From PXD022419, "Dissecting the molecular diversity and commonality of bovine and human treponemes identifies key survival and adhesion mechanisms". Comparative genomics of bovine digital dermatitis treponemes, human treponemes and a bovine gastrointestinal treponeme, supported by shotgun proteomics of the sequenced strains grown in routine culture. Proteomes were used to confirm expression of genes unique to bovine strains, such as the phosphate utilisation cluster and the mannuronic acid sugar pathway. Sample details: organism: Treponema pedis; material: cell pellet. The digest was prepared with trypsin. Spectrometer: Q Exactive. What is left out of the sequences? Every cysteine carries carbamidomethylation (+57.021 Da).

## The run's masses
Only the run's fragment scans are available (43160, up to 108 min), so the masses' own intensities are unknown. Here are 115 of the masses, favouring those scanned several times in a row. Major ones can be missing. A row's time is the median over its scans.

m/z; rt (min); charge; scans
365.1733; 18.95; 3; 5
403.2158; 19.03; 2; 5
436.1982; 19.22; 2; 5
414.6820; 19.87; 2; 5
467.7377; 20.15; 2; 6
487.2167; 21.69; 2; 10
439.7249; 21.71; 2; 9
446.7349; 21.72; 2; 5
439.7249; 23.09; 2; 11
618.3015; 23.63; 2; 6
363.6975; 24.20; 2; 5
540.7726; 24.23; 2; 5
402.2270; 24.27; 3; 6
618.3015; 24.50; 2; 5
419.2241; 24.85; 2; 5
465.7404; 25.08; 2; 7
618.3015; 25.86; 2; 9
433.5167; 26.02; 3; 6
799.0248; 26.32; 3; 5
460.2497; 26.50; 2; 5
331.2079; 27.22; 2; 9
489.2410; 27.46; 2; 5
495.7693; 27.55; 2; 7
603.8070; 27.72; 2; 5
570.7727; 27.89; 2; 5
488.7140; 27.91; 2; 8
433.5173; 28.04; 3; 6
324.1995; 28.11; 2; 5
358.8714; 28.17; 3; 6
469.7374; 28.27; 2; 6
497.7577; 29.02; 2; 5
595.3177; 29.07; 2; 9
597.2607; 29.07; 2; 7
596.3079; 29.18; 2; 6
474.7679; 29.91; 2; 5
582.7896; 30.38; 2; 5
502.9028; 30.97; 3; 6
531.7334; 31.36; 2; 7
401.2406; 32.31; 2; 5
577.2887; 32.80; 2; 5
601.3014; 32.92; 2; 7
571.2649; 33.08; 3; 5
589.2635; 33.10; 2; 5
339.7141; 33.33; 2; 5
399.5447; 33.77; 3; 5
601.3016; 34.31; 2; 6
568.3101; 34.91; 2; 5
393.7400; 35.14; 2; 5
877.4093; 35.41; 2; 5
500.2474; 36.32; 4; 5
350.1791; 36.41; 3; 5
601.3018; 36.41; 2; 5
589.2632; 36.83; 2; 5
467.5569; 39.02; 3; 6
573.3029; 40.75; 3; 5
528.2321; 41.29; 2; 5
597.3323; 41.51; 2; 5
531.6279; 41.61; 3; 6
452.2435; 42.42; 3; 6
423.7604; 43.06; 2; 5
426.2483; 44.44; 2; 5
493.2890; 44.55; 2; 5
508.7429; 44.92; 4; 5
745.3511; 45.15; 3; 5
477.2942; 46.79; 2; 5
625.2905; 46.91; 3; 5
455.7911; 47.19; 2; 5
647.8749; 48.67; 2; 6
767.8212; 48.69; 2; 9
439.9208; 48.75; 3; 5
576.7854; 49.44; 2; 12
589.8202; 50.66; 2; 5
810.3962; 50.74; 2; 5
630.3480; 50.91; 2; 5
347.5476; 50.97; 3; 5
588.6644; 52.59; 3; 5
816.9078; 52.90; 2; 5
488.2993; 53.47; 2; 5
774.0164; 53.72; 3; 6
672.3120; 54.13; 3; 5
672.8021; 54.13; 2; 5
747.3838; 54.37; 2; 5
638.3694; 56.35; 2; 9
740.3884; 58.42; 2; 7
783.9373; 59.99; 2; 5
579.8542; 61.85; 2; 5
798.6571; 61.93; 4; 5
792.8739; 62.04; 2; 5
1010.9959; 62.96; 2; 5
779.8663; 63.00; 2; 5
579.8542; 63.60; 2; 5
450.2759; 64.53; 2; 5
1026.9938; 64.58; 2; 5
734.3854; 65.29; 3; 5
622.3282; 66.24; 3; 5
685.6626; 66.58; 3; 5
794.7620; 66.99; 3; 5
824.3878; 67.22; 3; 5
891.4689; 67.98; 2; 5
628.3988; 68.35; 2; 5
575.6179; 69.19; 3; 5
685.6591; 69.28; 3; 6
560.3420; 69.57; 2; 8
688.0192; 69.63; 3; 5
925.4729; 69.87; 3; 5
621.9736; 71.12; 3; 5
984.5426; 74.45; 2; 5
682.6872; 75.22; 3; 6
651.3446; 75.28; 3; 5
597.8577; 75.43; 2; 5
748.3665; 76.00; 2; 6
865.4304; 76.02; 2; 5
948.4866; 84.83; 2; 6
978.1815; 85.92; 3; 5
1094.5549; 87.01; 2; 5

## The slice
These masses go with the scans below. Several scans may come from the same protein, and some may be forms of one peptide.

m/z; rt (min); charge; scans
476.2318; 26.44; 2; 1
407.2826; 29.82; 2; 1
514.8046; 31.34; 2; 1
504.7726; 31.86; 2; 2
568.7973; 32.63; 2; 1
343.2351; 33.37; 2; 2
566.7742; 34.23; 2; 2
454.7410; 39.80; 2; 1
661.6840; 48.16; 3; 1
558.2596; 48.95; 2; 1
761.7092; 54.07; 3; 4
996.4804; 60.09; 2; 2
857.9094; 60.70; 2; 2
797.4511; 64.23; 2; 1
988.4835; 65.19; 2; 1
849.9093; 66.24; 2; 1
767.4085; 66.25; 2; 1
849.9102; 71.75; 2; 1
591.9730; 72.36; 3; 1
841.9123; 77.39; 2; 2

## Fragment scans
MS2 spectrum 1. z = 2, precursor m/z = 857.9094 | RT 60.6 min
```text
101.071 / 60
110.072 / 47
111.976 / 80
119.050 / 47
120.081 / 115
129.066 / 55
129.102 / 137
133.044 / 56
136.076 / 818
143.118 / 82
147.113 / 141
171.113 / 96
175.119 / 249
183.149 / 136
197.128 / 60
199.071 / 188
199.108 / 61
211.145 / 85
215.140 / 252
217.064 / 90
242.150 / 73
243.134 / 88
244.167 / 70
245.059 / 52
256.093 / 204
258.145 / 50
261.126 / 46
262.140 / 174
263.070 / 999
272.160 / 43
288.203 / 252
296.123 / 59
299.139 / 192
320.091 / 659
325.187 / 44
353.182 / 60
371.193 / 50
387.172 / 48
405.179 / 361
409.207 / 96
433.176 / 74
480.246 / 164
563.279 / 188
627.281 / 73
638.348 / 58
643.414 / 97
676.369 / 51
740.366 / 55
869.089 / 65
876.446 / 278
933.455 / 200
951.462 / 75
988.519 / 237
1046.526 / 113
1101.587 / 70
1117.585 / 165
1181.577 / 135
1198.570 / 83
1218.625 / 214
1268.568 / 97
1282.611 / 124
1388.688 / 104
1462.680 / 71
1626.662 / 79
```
Fragment matches: immonium Q = 101.071, immonium F = 120.081, y1-H2O = 129.102, y1 = 147.113, b2-CH4SO = 199.071, b2-H2O = 245.059, b3-CH4SO = 256.093, y2 = 262.140, b2 = 263.070, int. GIT = 272.160, b3 = 320.091, int. LEQ-H2O = 353.182, int. LEQ = 371.193, a4 = 405.179, y3 = 409.207, b4 = 433.176, y4 = 480.246, y5-CH4SO = 563.279, y5 = 627.281, y6-CH4SO = 676.369, y6 = 740.366, y10-CH4SO = 1117.585, y10 = 1181.577
ID: M[+15.9949]DGITALEQIM[+15.9949]AFDK (0.99)
From: a variant or close relative of Chemotaxis protein CheY (cheY, A0A0B7GSC5, Treponema phagedenis)

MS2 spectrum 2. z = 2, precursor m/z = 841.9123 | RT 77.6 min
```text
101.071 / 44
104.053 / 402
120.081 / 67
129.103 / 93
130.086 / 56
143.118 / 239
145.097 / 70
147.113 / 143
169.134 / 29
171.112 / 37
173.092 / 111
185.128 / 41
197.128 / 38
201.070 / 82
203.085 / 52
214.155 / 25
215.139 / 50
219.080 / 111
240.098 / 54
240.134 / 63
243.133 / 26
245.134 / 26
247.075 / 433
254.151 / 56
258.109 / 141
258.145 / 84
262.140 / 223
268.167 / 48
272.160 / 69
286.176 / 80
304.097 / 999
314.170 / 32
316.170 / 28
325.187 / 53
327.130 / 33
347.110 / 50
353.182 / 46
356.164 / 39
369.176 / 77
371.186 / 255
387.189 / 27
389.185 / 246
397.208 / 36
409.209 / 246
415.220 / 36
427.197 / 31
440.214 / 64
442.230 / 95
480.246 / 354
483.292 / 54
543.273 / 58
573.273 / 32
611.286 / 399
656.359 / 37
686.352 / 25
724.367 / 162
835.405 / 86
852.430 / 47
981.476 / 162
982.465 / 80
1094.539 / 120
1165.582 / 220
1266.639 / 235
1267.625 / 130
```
Compared with scan 1, this peptide measures about 31.99 Da lighter. Recurring here: that scan's y1, y2, y3 and y4.
Fragment matches: immonium Q = 101.071, immonium M = 104.053, immonium F = 120.081, y1-H2O = 129.103, y1-NH3 = 130.086, int. GI-CO = 143.118, int. TA-CO = 145.097, y1 = 147.113, int. GI = 171.112, int. TA = 173.092, int. AL = 185.128, int. IT-H2O = 197.128, int. MA = 203.085, int. IT = 215.139, a2 = 219.080, int. EQ-H2O = 240.098, int. LE = 243.133, int. IM = 245.134, b2 = 247.075, int. GIT-H2O = 254.151, int. EQ = 258.109, y2 = 262.140, int. ITA-H2O = 268.167, int. GIT = 272.160, int. ITA = 286.176, b3 = 304.097, int. ALE = 314.170, int. IMA = 316.170, int. DGIT = 387.189, y3 = 409.209, int. TALE = 415.220, int. ALEQ = 442.230, y4 = 480.246, y5 = 611.286, y6 = 724.367, y7-NH3 = 835.405, y7 = 852.430, y8 = 981.476, y11 = 1266.639
ID: MDGITALEQIMAFDK (0.99)
From: a variant or close relative of Chemotaxis protein CheY (cheY, A0A0B7GSC5, Treponema phagedenis)

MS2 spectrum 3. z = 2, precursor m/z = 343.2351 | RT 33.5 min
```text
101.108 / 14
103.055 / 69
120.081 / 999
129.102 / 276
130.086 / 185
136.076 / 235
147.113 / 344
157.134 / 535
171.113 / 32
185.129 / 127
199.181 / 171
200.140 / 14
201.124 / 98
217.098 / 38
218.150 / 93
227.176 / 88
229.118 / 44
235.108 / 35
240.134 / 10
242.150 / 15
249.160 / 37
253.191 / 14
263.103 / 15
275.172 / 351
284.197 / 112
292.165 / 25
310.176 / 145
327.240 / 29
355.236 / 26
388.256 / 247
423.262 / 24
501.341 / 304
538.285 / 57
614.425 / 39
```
Fragment matches: immonium K = 101.108, y1-H2O = 129.102, y1-NH3 = 130.086, y1 = 147.113, a2 = 157.134, int. LG = 171.113, b2 = 185.129, int. LL-CO = 199.181, y2-H2O = 200.140, y2-NH3 = 201.124, y2 = 218.150, int. LL = 227.176, int. LGA = 242.150, y3 = 275.172, int. LLG = 284.197, int. LLGA = 355.236, y4 = 388.256, y5 = 501.341, y6 = 614.425
ID: ALLLGAK (0.98)
From: Chemotaxis protein CheY (cheY, A0A0B7GSC5, Treponema phagedenis)

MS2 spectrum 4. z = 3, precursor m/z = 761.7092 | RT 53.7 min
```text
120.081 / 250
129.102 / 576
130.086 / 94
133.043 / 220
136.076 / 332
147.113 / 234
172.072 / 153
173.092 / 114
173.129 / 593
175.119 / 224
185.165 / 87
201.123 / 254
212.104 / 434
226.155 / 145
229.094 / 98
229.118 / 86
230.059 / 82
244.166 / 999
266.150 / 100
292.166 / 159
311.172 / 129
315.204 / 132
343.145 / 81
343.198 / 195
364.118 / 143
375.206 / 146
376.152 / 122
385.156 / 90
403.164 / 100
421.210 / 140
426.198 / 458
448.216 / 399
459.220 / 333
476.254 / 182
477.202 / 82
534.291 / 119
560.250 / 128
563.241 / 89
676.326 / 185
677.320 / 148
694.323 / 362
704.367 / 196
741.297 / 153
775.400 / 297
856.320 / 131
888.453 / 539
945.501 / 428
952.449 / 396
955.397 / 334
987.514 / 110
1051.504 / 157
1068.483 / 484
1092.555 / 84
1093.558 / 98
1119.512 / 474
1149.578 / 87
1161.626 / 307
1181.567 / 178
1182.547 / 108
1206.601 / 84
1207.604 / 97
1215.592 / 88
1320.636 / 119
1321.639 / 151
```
Fragment matches: y1-H2O = 129.102, y1-NH3 = 130.086, immonium C(cam) = 133.043, immonium Y = 136.076, y1 = 147.113, y2-H2O = 226.155, y2 = 244.166, b2 = 292.166, int. PNV = 311.172, int. TM[+15.9949]D = 364.118, y3 = 375.206, int. M[+15.9949]DI = 376.152, int. ELC-H2O = 385.156, int. ELC = 403.164, b3 = 421.210, y7^2 = 426.198, y4-NH3 = 459.220, y4 = 476.254, int. TM[+15.9949]DI = 477.202, b4 = 534.291, b9^2 = 560.250, b5-H2O = 676.326, b5 = 694.323, y6 = 704.367, y8-CH4SO = 888.453, y8 = 952.449, y9-CH4SO = 987.514, y9 = 1051.504, b9 = 1119.512, b10-NH3 = 1215.592
ID: YKELCPNVDLVTM[+15.9949]DITMPK (0.99)
From: a variant or close relative of Chemotaxis protein CheY (cheY, A0A0B7GSC5, Treponema phagedenis)
Probably co-isolated: SINGGFGLVLDGSER, charge 2, m/z 760.89; its peaks: y1 = 175.119, b2 = 201.123, y4 = 448.216, y5 = 563.241, y7 = 775.400, y9 = 945.501

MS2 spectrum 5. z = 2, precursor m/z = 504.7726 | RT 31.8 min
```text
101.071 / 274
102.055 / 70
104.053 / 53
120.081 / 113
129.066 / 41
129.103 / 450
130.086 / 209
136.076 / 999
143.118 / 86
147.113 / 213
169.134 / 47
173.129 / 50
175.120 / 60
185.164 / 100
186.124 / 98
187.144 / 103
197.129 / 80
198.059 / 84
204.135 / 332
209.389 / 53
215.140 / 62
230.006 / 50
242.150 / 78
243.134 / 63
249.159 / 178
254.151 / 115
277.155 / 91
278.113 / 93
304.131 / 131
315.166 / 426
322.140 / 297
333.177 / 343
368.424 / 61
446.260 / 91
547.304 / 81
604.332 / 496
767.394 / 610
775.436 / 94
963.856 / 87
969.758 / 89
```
Fragment matches: a2 = 101.071, immonium E = 102.055, b2 = 129.066, y1-H2O = 129.103, y1-NH3 = 130.086, immonium Y = 136.076, y1 = 147.113, y2-H2O = 186.124, int. TI-CO = 187.144, int. TI-H2O = 197.129, y2 = 204.135, int. TI = 215.140, b3 = 242.150, int. IE = 243.134, int. IY-CO = 249.159, int. IY = 277.155, int. YGT-H2O = 304.131, y3-H2O = 315.166, int. YGT = 322.140, y3 = 333.177, y4 = 446.260, y5 = 547.304, y6 = 604.332, y7 = 767.394
ID: GAIYGTIEGK (0.99)
From: Peptidase M42 family protein (yhfE, S5ZY72, Treponema pedis)

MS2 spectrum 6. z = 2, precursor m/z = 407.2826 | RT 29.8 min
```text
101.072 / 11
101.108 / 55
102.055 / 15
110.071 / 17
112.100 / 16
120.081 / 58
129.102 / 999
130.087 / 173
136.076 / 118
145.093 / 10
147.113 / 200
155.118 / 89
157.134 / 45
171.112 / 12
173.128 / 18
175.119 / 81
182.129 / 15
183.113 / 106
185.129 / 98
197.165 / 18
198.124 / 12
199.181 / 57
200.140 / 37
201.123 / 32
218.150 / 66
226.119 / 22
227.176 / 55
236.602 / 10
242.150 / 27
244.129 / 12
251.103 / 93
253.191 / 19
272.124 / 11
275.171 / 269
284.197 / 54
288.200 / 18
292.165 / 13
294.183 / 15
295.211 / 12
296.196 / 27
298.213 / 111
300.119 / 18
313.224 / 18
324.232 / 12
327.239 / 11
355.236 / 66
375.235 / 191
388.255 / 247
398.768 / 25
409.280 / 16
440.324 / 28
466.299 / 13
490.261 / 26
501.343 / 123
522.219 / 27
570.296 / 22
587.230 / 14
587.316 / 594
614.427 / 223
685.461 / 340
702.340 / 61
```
Compared with scan 3, this peptide measures about 128.10 Da heavier. Shared peaks include that scan's y1, y2, y3, y4, y5 and y6. Moved by the same mass: that scan's b2 to 313.224 (b3 here).
Fragment matches: a1 = 101.108, y1-H2O = 129.102, y1-NH3 = 130.087, y1 = 147.113, b2-H2O = 182.129, b2-NH3 = 183.113, b2 = 200.140, y2-NH3 = 201.123, y2 = 218.150, int. LGA = 242.150, y3 = 275.171, int. LLG = 284.197, b3-H2O = 295.211, b3-NH3 = 296.196, int. ALL = 298.213, b3 = 313.224, int. LLGA = 355.236, y4 = 388.255, precursor-NH3^2 = 398.768, b4-NH3 = 409.280, y5 = 501.343, y6 = 614.427, y7 = 685.461
ID: KALLLGAK (0.99)
From: Chemotaxis protein CheY (cheY, A0A0B7GSC5, Treponema phagedenis)
Probably co-isolated: IDYKDPDSLR, charge 3, m/z 407.88; its peaks: y1 = 175.119, y3 = 375.235, y4 = 490.261, y5 = 587.316, y6 = 702.340

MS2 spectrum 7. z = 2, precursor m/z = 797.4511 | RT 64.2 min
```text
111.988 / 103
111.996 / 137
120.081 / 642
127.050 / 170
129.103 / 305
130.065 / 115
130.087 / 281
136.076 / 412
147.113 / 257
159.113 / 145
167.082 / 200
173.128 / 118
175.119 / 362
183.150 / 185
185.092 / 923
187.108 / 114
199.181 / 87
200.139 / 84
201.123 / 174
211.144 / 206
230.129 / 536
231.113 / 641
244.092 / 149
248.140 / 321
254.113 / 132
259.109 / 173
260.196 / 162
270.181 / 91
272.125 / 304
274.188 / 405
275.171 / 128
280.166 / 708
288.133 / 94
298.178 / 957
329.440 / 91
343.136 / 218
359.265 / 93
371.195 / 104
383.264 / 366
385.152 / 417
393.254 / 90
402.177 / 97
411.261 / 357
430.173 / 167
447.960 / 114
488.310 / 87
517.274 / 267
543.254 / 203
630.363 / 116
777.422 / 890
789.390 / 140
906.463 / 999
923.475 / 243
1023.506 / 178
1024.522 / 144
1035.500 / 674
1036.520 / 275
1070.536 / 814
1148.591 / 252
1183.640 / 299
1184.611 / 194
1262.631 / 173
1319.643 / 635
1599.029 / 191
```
Fragment matches: immonium F = 120.081, y1-H2O = 129.103, y1-NH3 = 130.087, immonium Y = 136.076, y1 = 147.113, a2 = 183.150, b2 = 211.144, y2 = 260.196, a3 = 270.181, b3-H2O = 280.166, b3 = 298.178, y3 = 359.265, a4 = 383.264, b4-H2O = 393.254, b4 = 411.261, y4 = 488.310, y8-NH3 = 906.463, y8 = 923.475, y9 = 1070.536, y10 = 1183.640
ID: IPSILFGTYNEVLK (0.99)
From: Uncharacterized protein (TPE_1720, S6A8P6, Treponema pedis)
Probably co-isolated: QFGNLEEFINEVR, charge 2, m/z 797.90; its peaks: y1 = 175.119, y2 = 274.188, y4 = 517.274, y6 = 777.422, y9 = 1148.591, y10 = 1262.631

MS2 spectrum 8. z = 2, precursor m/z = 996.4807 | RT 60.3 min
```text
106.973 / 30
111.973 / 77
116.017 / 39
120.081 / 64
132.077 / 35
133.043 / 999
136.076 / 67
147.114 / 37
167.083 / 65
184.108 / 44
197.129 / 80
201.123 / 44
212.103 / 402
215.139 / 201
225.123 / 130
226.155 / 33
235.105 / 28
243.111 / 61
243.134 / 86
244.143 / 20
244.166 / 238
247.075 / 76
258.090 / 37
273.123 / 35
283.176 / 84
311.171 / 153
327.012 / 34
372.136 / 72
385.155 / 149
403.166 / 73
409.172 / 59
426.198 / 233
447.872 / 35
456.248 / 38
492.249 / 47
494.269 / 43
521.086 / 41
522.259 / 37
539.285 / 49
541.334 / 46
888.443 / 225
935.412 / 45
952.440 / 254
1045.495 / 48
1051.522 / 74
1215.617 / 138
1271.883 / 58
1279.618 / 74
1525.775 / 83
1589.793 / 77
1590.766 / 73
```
Compared with scan 4, this peptide measures about 291.16 Da lighter. Shared peaks include that scan's y1, y2, y8 and y9. Moved by the same mass: scan 4's b4 to 243.134 (b2 here), b5 to 403.166 (b3 here).
Fragment matches: immonium C(cam) = 133.043, y1 = 147.114, a2 = 215.139, b2-H2O = 225.123, y2-H2O = 226.155, b2 = 243.134, y2 = 244.166, int. PNV = 311.171, int. CPN = 372.136, b3-H2O = 385.155, b3 = 403.166, int. PNVD = 426.198, y4 = 492.249, int. PNVDL = 539.285, y5-CH4SO = 541.334, y8-NH3 = 935.412, y8 = 952.440, y9 = 1051.522, y11 = 1279.618, y14 = 1589.793
ID: ELCPNVDLVTMDITM[+15.9949]PK (0.95)
From: a variant or close relative of Chemotaxis protein CheY (cheY, A0A0B7GSC5, Treponema phagedenis)

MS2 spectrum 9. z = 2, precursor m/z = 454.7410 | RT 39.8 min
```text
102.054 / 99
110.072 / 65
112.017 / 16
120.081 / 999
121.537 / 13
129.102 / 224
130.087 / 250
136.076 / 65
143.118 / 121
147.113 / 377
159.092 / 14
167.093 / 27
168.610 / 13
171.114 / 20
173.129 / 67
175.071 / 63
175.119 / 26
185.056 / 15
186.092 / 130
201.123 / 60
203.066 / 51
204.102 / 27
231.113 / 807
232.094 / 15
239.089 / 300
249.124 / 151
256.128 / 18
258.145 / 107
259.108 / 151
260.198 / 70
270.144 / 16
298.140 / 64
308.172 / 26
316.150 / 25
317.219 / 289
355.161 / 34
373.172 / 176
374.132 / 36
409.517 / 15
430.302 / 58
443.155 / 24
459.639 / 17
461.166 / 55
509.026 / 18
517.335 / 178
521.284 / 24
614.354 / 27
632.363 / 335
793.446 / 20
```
Fragment matches: a1 = 102.054, immonium F = 120.081, y1-H2O = 129.102, y1-NH3 = 130.087, int. LG-CO = 143.118, y1 = 147.113, int. LG = 171.114, int. SL-CO = 173.129, int. DS-CO = 175.071, int. DS-H2O = 185.056, int. SL = 201.123, int. DS = 203.066, a2 = 249.124, int. SLG = 258.145, b2-H2O = 259.108, y2 = 260.198, int. DSL-H2O = 298.140, y6-NH3^2 = 308.172, int. DSL = 316.150, y3 = 317.219, int. DSLG = 373.172, b3-H2O = 374.132, y4 = 430.302, b4-H2O = 461.166, y5 = 517.335, y6-H2O = 614.354, y6 = 632.363
ID: EFDSLGIK (0.99)
From: Peptidase M42 family protein (yhfE, S5ZY72, Treponema pedis)

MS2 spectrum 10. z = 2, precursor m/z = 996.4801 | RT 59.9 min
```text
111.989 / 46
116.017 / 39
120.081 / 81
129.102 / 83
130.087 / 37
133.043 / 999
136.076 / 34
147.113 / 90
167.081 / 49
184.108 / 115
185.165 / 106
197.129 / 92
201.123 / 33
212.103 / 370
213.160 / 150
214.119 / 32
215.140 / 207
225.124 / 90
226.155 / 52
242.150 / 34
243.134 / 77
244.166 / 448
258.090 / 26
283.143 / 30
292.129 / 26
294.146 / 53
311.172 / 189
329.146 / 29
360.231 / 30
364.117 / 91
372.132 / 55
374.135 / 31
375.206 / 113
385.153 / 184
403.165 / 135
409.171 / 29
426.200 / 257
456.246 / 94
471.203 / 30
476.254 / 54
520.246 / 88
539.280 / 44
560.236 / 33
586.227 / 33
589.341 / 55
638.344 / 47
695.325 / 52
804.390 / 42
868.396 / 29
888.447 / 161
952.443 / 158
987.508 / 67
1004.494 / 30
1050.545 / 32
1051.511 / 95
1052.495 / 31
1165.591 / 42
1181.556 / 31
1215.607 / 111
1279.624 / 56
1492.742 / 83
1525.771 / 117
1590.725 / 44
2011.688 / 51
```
The same precursor as scan 8 and at about the same time. A modification may sit on another residue here, which would move the fragments between the two sites. The peaks in common include that scan's b2, b3, y1, y2, y8, y9 and y11.
Fragment matches: y1-H2O = 129.102, y1-NH3 = 130.087, immonium C(cam) = 133.043, y1 = 147.113, a2 = 215.140, b2-H2O = 225.124, y2-H2O = 226.155, b2 = 243.134, y2 = 244.166, int. PNV = 311.172, int. NVD = 329.146, int. TM[+15.9949]D = 364.117, int. CPN = 372.132, y3 = 375.206, b3-H2O = 385.153, b3 = 403.165, int. PNVD = 426.200, int. CPNV = 471.203, y4 = 476.254, int. PNVDL = 539.280, y5 = 589.341, b6-H2O = 695.325, y8-CH4SO = 888.447, y8 = 952.443, y9 = 1051.511, y11 = 1279.624, y13 = 1492.742
ID: ELCPNVDLVTM[+15.9949]DITMPK (0.99)
From: a variant or close relative of Chemotaxis protein CheY (cheY, A0A0B7GSC5, Treponema phagedenis)

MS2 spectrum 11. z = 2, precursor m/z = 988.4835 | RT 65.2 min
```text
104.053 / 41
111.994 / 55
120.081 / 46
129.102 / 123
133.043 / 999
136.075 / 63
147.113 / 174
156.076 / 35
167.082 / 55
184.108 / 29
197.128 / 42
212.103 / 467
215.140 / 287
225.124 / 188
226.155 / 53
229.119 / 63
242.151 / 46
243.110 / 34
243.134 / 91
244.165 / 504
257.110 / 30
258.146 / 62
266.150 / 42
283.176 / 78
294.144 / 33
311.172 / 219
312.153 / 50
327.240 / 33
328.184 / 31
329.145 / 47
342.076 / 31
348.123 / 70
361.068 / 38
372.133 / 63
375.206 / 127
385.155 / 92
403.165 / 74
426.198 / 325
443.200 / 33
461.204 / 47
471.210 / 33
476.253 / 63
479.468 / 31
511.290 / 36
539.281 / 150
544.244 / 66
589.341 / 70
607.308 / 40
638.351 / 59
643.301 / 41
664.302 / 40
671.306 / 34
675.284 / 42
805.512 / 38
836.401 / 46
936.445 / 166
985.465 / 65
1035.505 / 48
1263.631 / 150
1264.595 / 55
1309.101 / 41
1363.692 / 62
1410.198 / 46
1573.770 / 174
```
Compared with scan 10, the neutral mass is about 15.99 Da lighter. Shared peaks include scan 10's b2, b3, y1, y2, y3, y4 and y5. Shifted by that mass: that scan's y8 to 936.445, y11 to 1263.631.
Fragment matches: immonium M = 104.053, y1-H2O = 129.102, immonium C(cam) = 133.043, y1 = 147.113, a2 = 215.140, b2-H2O = 225.124, y2-H2O = 226.155, b2 = 243.134, y2 = 244.165, int. PNV = 311.172, int. VDL = 328.184, int. NVD = 329.145, int. TMD = 348.123, int. CPN = 372.133, y3 = 375.206, b3-H2O = 385.155, b3 = 403.165, int. PNVD = 426.198, int. TMDI = 461.204, y4 = 476.253, int. PNVDL = 539.281, y5 = 589.341, int. PNVDLV = 638.351, y8 = 936.445, y11 = 1263.631
ID: ELCPNVDLVTMDITMPK (0.99)
From: a variant or close relative of Chemotaxis protein CheY (cheY, A0A0B7GSC5, Treponema phagedenis)

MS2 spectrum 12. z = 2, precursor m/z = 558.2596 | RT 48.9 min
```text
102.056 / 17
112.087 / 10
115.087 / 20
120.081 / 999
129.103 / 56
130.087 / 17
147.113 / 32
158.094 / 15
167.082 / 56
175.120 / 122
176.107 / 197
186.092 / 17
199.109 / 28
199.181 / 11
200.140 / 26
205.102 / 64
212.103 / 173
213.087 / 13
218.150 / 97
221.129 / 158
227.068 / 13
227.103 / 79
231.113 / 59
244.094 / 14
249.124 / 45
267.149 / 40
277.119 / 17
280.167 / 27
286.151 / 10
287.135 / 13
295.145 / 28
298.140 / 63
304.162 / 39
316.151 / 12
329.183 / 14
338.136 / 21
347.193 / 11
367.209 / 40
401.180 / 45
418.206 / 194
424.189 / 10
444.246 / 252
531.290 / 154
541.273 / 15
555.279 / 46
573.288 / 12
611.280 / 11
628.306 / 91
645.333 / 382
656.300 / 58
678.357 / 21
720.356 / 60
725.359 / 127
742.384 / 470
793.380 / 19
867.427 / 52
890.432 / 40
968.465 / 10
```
Fragment matches: immonium E = 102.056, immonium R-NH3 = 112.087, immonium F = 120.081, y1-NH3 = 158.094, y1 = 175.120, int. PN = 212.103, b2 = 227.068, int. NE = 244.094, y2-H2O = 286.151, y2-NH3 = 287.135, y2 = 304.162, y3-NH3 = 401.180, y3 = 418.206, y4 = 531.290, y5-NH3 = 628.306, y5 = 645.333, y6-NH3 = 725.359, y6 = 742.384
ID: [-17.0265]-QDFPNINER (0.99)
From: a variant or close relative of Chemotaxis protein CheY (cheY, A0A0B7GSC5, Treponema phagedenis)
Probably co-isolated: FTFFEPEAK, charge 2, m/z 558.28; its peaks: y1 = 147.113, y2 = 218.150, b2 = 249.124, y3 = 347.193, y4 = 444.246, y5 = 573.288, y6 = 720.356, y7 = 867.427

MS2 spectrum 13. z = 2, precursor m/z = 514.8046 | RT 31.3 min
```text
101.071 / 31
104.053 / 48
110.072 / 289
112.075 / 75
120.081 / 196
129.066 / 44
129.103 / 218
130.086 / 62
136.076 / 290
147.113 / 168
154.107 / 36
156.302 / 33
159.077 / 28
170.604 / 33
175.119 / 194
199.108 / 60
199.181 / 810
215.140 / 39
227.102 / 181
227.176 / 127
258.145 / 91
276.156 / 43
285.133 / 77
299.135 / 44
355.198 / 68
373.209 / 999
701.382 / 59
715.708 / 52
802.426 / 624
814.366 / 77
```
Fragment matches: y1-H2O = 129.103, y1-NH3 = 130.086, y1 = 147.113, int. TG = 159.077, int. PE-CO = 199.108, a2 = 199.181, int. IT = 215.140, int. PE = 227.102, b2 = 227.176, y2-H2O = 258.145, y2 = 276.156, y3-H2O = 355.198, y3 = 373.209, y7 = 701.382, y8 = 802.426
ID: IITGTGLPEK (0.99)
From: Peptidase M42 family protein (yhfE, S5ZY72, Treponema pedis)

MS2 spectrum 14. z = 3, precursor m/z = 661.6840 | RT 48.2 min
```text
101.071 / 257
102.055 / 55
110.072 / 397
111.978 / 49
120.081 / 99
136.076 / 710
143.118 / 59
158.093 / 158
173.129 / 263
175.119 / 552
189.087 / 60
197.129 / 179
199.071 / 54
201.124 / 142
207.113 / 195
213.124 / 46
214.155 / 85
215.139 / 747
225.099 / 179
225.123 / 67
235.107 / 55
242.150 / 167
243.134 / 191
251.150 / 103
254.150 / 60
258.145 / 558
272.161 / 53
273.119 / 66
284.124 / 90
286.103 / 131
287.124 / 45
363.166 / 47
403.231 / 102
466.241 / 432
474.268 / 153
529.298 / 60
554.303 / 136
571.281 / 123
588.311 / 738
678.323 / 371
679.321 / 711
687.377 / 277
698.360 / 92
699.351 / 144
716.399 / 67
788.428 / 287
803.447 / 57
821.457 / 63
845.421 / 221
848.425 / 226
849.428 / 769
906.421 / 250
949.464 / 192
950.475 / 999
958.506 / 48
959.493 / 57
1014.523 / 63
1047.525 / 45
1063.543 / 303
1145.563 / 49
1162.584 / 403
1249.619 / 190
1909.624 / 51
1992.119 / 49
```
Fragment matches: immonium Q = 101.071, a1 = 102.055, immonium H = 110.072, immonium Y = 136.076, y1-NH3 = 158.093, int. TV-CO = 173.129, y1 = 175.119, int. TV = 201.124, int. LQ-CO = 214.155, a2 = 215.139, int. HS = 225.099, b2-H2O = 225.123, int. LQ = 242.150, b2 = 243.134, int. IH = 251.150, y2-NH3 = 273.119, y3 = 403.231, int. QIHS = 466.241, y4 = 474.268, y5-NH3 = 571.281, y5 = 588.311, y6 = 687.377, y7 = 788.428, b7-H2O = 803.447, b7 = 821.457, b9-NH3 = 958.506, y10-H2O = 1047.525, y11-NH3 = 1145.563, y11 = 1162.584, y12 = 1249.619
ID: ELLQIHSPGGYTVNAIDR (0.99)
From: Peptidase M42 family protein (yhfE, S5ZY72, Treponema pedis)

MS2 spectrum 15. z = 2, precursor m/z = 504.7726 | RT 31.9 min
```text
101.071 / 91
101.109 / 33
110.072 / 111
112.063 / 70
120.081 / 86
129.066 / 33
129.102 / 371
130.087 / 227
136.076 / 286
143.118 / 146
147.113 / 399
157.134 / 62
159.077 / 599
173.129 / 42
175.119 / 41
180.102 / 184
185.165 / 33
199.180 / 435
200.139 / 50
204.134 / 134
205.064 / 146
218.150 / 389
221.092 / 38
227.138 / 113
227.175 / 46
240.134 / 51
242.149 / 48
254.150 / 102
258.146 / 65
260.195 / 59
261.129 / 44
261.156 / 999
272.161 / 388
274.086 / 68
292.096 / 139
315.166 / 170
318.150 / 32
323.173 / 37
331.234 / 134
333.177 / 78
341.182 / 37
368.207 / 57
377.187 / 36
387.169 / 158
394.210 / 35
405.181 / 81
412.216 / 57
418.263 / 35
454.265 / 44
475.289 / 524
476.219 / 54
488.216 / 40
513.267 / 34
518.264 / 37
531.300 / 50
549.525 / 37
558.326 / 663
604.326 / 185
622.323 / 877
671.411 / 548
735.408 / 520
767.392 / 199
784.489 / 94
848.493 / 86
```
Same precursor as scan 5 and at about the same time. Recurring here: scan 5's b2, b3, y1, y2, y3, y6 and y7.
Fragment matches: a2 = 101.071, immonium K = 101.109, b2 = 129.066, y1-H2O = 129.102, y1-NH3 = 130.087, immonium Y = 136.076, y1 = 147.113, y2 = 204.134, b3 = 242.149, y3-H2O = 315.166, y3 = 333.177, y6 = 604.326, y7 = 767.392
ID: GAIYGTIEGK (0.99)
From: Peptidase M42 family protein (yhfE, S5ZY72, Treponema pedis)
Probably co-isolated: SALIM[+15.9949]GSIAK, charge 2, m/z 503.79; its peaks: b2 = 159.077, y2 = 218.150, b3 = 272.161, y3 = 331.234, y4 = 418.263, y5 = 475.289, y6 = 622.323, y7 = 735.408, y8 = 848.493

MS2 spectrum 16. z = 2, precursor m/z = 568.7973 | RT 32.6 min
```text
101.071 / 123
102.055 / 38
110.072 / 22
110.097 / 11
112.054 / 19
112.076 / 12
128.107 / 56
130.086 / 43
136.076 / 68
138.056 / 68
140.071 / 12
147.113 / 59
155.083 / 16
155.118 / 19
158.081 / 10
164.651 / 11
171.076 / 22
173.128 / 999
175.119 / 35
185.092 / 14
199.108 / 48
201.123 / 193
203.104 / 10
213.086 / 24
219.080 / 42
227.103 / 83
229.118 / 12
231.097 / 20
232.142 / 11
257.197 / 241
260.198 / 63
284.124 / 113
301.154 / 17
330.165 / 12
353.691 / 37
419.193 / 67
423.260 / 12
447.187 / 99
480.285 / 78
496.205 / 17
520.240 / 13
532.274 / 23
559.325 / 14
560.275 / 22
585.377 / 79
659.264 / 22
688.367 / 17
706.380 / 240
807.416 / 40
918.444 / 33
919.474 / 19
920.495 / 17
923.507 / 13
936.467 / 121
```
Fragment matches: immonium E = 102.055, y1-NH3 = 130.086, immonium Y = 136.076, y1 = 147.113, a2 = 173.128, int. TP = 199.108, b2 = 201.123, int. ET-CO = 203.104, int. ET-H2O = 213.086, int. PE = 227.103, int. VE = 229.118, int. ET = 231.097, y2 = 260.198, int. PEG = 284.124, b3 = 330.165, y6^2 = 353.691, y3 = 423.260, int. PEGY = 447.187, y4 = 480.285, precursor-NH3^2 = 560.275, y6-H2O = 688.367, y6 = 706.380, y7 = 807.416, y8-H2O = 918.444, y8 = 936.467
ID: TVETPEGYIK (0.99)
From: Peptidase M42 family protein (yhfE, S5ZY72, Treponema pedis)

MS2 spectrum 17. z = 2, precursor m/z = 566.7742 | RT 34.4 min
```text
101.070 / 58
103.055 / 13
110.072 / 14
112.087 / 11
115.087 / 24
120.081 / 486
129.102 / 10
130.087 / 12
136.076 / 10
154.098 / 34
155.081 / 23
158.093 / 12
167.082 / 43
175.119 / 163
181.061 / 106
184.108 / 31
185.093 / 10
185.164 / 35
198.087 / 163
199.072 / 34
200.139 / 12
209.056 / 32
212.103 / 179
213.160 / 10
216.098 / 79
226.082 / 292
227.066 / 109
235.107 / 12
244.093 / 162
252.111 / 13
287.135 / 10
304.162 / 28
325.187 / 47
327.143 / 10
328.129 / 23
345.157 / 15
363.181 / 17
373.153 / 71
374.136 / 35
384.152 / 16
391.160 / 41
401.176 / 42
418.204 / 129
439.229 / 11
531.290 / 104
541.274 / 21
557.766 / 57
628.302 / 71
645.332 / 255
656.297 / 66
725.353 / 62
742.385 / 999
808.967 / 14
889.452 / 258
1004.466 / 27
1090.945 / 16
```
Relative to scan 12, this peptide measures about 17.03 Da heavier. Recurring here: scan 12's y1, y2, y3, y4, y5 and y6. Moved by the same mass: scan 12's b2 to 244.093.
Fragment matches: a1 = 101.070, immonium R-NH3 = 112.087, immonium F = 120.081, y1-NH3 = 158.093, y1 = 175.119, int. PN-CO = 184.108, int. PN = 212.103, a2 = 216.098, b2-H2O = 226.082, b2-NH3 = 227.066, b2 = 244.093, y2-NH3 = 287.135, y2 = 304.162, int. PNI = 325.187, y6-NH3^2 = 363.181, b3-H2O = 373.153, b3-NH3 = 374.136, b3 = 391.160, y3-NH3 = 401.176, y3 = 418.204, int. PNIN = 439.229, y4 = 531.290, precursor-H2O^2 = 557.766, y5-NH3 = 628.302, y5 = 645.332, y6-NH3 = 725.353, y6 = 742.385, y7 = 889.452
ID: QDFPNINER (0.99)
From: a variant or close relative of Chemotaxis protein CheY (cheY, A0A0B7GSC5, Treponema phagedenis)

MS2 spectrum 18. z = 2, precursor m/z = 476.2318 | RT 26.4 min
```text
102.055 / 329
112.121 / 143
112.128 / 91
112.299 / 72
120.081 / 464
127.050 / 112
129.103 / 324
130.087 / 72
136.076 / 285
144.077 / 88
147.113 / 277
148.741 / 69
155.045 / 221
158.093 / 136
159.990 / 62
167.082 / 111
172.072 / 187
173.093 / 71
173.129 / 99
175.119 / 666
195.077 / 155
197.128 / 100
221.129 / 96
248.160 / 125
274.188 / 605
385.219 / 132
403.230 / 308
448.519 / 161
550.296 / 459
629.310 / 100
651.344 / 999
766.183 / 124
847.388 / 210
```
Fragment matches: immonium E = 102.055, immonium F = 120.081, a2 = 144.077, b2-NH3 = 155.045, y1-NH3 = 158.093, b2 = 172.072, y1 = 175.119, y2 = 274.188, y3-H2O = 385.219, y3 = 403.230, y4 = 550.296, y5 = 651.344
ID: NGETFEVR (0.99)
From: Peptidase M42 family protein (yhfE, S5ZY72, Treponema pedis)

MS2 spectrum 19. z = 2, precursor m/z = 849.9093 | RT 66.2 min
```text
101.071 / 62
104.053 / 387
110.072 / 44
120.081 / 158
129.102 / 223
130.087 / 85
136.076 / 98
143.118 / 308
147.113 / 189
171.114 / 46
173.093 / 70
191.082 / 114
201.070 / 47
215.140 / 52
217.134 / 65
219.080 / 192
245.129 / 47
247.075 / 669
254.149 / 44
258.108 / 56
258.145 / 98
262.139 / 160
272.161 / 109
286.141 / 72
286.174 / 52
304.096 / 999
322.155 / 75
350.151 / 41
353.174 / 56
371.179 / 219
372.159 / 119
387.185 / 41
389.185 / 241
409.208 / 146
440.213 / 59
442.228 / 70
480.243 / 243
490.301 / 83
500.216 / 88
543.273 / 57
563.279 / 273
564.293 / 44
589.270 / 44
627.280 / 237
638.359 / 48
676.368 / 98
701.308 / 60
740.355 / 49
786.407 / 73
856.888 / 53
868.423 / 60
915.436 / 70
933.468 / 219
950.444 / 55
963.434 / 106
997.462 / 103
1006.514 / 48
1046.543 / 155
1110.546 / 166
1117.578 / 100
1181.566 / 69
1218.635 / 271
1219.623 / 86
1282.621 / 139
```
Against scan 1, the neutral mass is about 16.00 Da lighter. Shared peaks include that scan's y1, y2, y3, y4, y5, y6 and y10. Shifted by that mass: that scan's b2 to 247.075, b3 to 304.096.
Fragment matches: immonium Q = 101.071, immonium M = 104.053, immonium F = 120.081, y1-H2O = 129.102, y1-NH3 = 130.087, int. GI-CO = 143.118, y1 = 147.113, int. GI = 171.114, int. TA = 173.093, int. IT = 215.140, a2 = 219.080, b2 = 247.075, int. GIT-H2O = 254.149, int. EQ = 258.108, y2 = 262.139, int. GIT = 272.161, int. DGI = 286.141, int. ITA = 286.174, b3 = 304.096, int. DGIT = 387.185, int. QIM[+15.9949] = 389.185, y3 = 409.208, int. ALEQ = 442.228, y4 = 480.243, b5-H2O = 500.216, y5-CH4SO = 563.279, b6 = 589.270, y5 = 627.280, y6-CH4SO = 676.368, y6 = 740.355, y7 = 868.423, y8-CH4SO = 933.468, y8 = 997.462, y9-CH4SO = 1046.543, y9 = 1110.546, y10 = 1181.566, y11-CH4SO = 1218.635, y11 = 1282.621
ID: MDGITALEQIM[+15.9949]AFDK (0.99)
From: a variant or close relative of Chemotaxis protein CheY (cheY, A0A0B7GSC5, Treponema phagedenis)

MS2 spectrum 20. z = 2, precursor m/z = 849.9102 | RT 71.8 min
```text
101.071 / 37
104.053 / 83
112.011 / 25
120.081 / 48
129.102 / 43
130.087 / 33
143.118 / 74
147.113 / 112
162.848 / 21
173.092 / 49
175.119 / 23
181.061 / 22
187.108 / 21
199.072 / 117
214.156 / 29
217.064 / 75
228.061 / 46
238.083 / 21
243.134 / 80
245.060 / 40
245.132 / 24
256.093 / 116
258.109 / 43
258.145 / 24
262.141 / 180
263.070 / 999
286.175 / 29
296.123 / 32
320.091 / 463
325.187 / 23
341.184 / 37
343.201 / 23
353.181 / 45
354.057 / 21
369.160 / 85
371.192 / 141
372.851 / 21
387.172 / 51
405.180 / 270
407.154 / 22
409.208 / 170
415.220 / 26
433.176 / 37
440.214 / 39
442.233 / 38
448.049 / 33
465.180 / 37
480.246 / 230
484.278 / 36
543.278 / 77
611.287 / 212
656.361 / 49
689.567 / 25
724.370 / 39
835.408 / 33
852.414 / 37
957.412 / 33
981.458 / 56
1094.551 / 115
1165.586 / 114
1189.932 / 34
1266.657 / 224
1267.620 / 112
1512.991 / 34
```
The same precursor as scan 19, but 6 min later. A modification may sit on another residue here, which would move the fragments between the two sites. The peaks in common include scan 19's y1, y2, y3 and y4.
Fragment matches: immonium Q = 101.071, immonium M = 104.053, immonium F = 120.081, y1-H2O = 129.102, y1-NH3 = 130.087, y1 = 147.113, int. TA = 173.092, b2-CH4SO = 199.072, int. LE = 243.134, b2-H2O = 245.060, int. IM = 245.132, b3-CH4SO = 256.093, int. EQ = 258.109, y2 = 262.141, b2 = 263.070, int. ITA = 286.175, b3 = 320.091, int. LEQ-H2O = 353.181, int. LEQ = 371.192, a4 = 405.180, y3 = 409.208, int. TALE = 415.220, b4 = 433.176, int. ALEQ = 442.233, int. MAFD = 465.180, y4 = 480.246, int. LEQI = 484.278, y5 = 611.287, y6 = 724.370, y7-NH3 = 835.408, y9 = 1094.551, y10 = 1165.586, y11 = 1266.657
ID: M[+15.9949]DGITALEQIMAFDK (0.99)
From: a variant or close relative of Chemotaxis protein CheY (cheY, A0A0B7GSC5, Treponema phagedenis)

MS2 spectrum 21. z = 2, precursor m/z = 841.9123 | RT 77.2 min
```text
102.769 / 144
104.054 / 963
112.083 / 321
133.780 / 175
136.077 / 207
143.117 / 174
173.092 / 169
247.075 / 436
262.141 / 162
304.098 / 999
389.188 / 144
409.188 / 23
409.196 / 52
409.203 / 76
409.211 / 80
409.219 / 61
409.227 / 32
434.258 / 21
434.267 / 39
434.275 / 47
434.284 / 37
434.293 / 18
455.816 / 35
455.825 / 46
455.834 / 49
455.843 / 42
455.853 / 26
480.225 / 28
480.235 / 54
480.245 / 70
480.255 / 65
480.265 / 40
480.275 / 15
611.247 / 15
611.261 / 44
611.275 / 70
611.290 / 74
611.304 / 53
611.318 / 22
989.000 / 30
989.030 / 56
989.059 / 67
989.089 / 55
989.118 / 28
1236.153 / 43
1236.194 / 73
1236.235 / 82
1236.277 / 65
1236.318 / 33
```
Same precursor as scan 2 and at about the same time. The peaks in common include scan 2's b2, b3, y2, y3, y4 and y5.
Fragment matches: immonium M = 104.054, int. TA = 173.092, b2 = 247.075, y2 = 262.141, b3 = 304.098, y3 = 409.211, y4 = 480.245, y5 = 611.290
ID: MDGITALEQIMAFDK (0.90)
From: a variant or close relative of Chemotaxis protein CheY (cheY, A0A0B7GSC5, Treponema phagedenis)

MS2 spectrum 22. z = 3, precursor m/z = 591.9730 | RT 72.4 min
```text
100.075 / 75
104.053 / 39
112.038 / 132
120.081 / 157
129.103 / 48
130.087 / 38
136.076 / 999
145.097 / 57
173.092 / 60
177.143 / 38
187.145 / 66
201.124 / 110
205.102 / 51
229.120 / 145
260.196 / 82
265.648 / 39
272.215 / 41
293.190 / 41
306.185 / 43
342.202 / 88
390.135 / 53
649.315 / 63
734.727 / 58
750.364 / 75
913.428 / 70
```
Fragment matches: immonium M = 104.053, y1-H2O = 129.103, y1-NH3 = 130.087, immonium Y = 136.076, a2 = 145.097, b2 = 173.092, y2 = 260.196, int. IDL = 342.202, y5 = 649.315, y6 = 750.364, y7 = 913.428
ID: ATIDLIYAYTMEELK (0.90)
From: Peptidase M42 family protein (yhfE, S5ZY72, Treponema pedis)

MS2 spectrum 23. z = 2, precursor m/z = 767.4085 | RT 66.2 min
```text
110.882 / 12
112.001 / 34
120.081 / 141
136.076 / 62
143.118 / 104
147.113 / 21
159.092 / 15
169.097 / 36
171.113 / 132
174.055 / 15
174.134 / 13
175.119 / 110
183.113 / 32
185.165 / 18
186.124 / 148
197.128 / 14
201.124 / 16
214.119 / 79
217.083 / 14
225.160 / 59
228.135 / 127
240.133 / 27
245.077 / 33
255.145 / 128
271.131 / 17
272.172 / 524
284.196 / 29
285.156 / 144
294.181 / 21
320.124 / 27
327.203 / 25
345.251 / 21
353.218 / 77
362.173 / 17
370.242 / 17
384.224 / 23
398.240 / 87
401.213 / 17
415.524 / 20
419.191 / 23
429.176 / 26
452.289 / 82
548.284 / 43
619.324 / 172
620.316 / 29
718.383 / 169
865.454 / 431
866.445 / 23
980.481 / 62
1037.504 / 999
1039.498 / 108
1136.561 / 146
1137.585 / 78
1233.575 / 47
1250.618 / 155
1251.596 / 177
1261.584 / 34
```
Fragment matches: immonium F = 120.081, a2 = 143.118, b2 = 171.113, y1 = 175.119, int. NV-CO = 186.124, int. NV = 214.119, int. IN = 228.135, y2-NH3 = 255.145, y2 = 272.172, b3 = 284.196, int. GIN = 285.156, int. GDF = 320.124, int. INV = 327.203, int. DFV = 362.173, a4 = 370.242, int. GINV = 384.224, b4 = 398.240, y3 = 401.213, int. VGDF = 419.191, y4 = 548.284, y5 = 619.324, y6 = 718.383, y7 = 865.454, y8 = 980.481, y9 = 1037.504, y10 = 1136.561, y11-NH3 = 1233.575, y11 = 1250.618
ID: LGINVGDFVAFEPR (0.99)
From: Peptidase M42 family protein (yhfE, S5ZY72, Treponema pedis)

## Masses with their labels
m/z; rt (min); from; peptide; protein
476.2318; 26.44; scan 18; NGETFEVR; yhfE
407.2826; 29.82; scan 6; KALLLGAK; cheY
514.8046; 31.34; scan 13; IITGTGLPEK; yhfE
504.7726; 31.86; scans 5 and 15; GAIYGTIEGK; yhfE
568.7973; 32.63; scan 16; TVETPEGYIK; yhfE
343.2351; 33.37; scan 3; ALLLGAK; cheY
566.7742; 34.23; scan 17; QDFPNINER; a variant or close relative of cheY
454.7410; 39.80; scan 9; EFDSLGIK; yhfE
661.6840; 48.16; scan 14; ELLQIHSPGGYTVNAIDR; yhfE
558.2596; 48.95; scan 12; [-17.0265]-QDFPNINER; a variant or close relative of cheY
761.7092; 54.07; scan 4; YKELCPNVDLVTM[+15.9949]DITMPK; a variant or close relative of cheY
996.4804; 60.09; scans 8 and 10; ELCPNVDLVTM[+15.9949]DITMPK; a variant or close relative of cheY
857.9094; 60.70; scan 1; M[+15.9949]DGITALEQIM[+15.9949]AFDK; a variant or close relative of cheY
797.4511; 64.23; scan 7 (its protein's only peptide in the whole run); IPSILFGTYNEVLK; Uncharacterized protein (S6A8P6) (rests on one peptide)
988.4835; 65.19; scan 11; ELCPNVDLVTMDITMPK; a variant or close relative of cheY
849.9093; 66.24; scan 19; MDGITALEQIM[+15.9949]AFDK; a variant or close relative of cheY
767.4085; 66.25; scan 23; LGINVGDFVAFEPR; yhfE
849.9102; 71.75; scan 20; M[+15.9949]DGITALEQIMAFDK; a variant or close relative of cheY
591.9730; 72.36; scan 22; ATIDLIYAYTMEELK; yhfE
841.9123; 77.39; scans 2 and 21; MDGITALEQIMAFDK; a variant or close relative of cheY

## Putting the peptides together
- Scans 1, 2, 3, 4, 6, 8, 10, 11, 12, 17, 19, 20 and 21: 6 peptides of Chemotaxis protein CheY (cheY, A0A0B7GSC5, Treponema phagedenis) or of its close relatives.
- Scans 5, 9, 13, 14, 15, 16, 18, 22 and 23: 8 peptides of Peptidase M42 family protein (yhfE, S5ZY72, Treponema pedis). These scans cover residues 45-62, 66-73, 80-89, 144-153, 168-175, 189-212 and 363-377 of its 379 residues.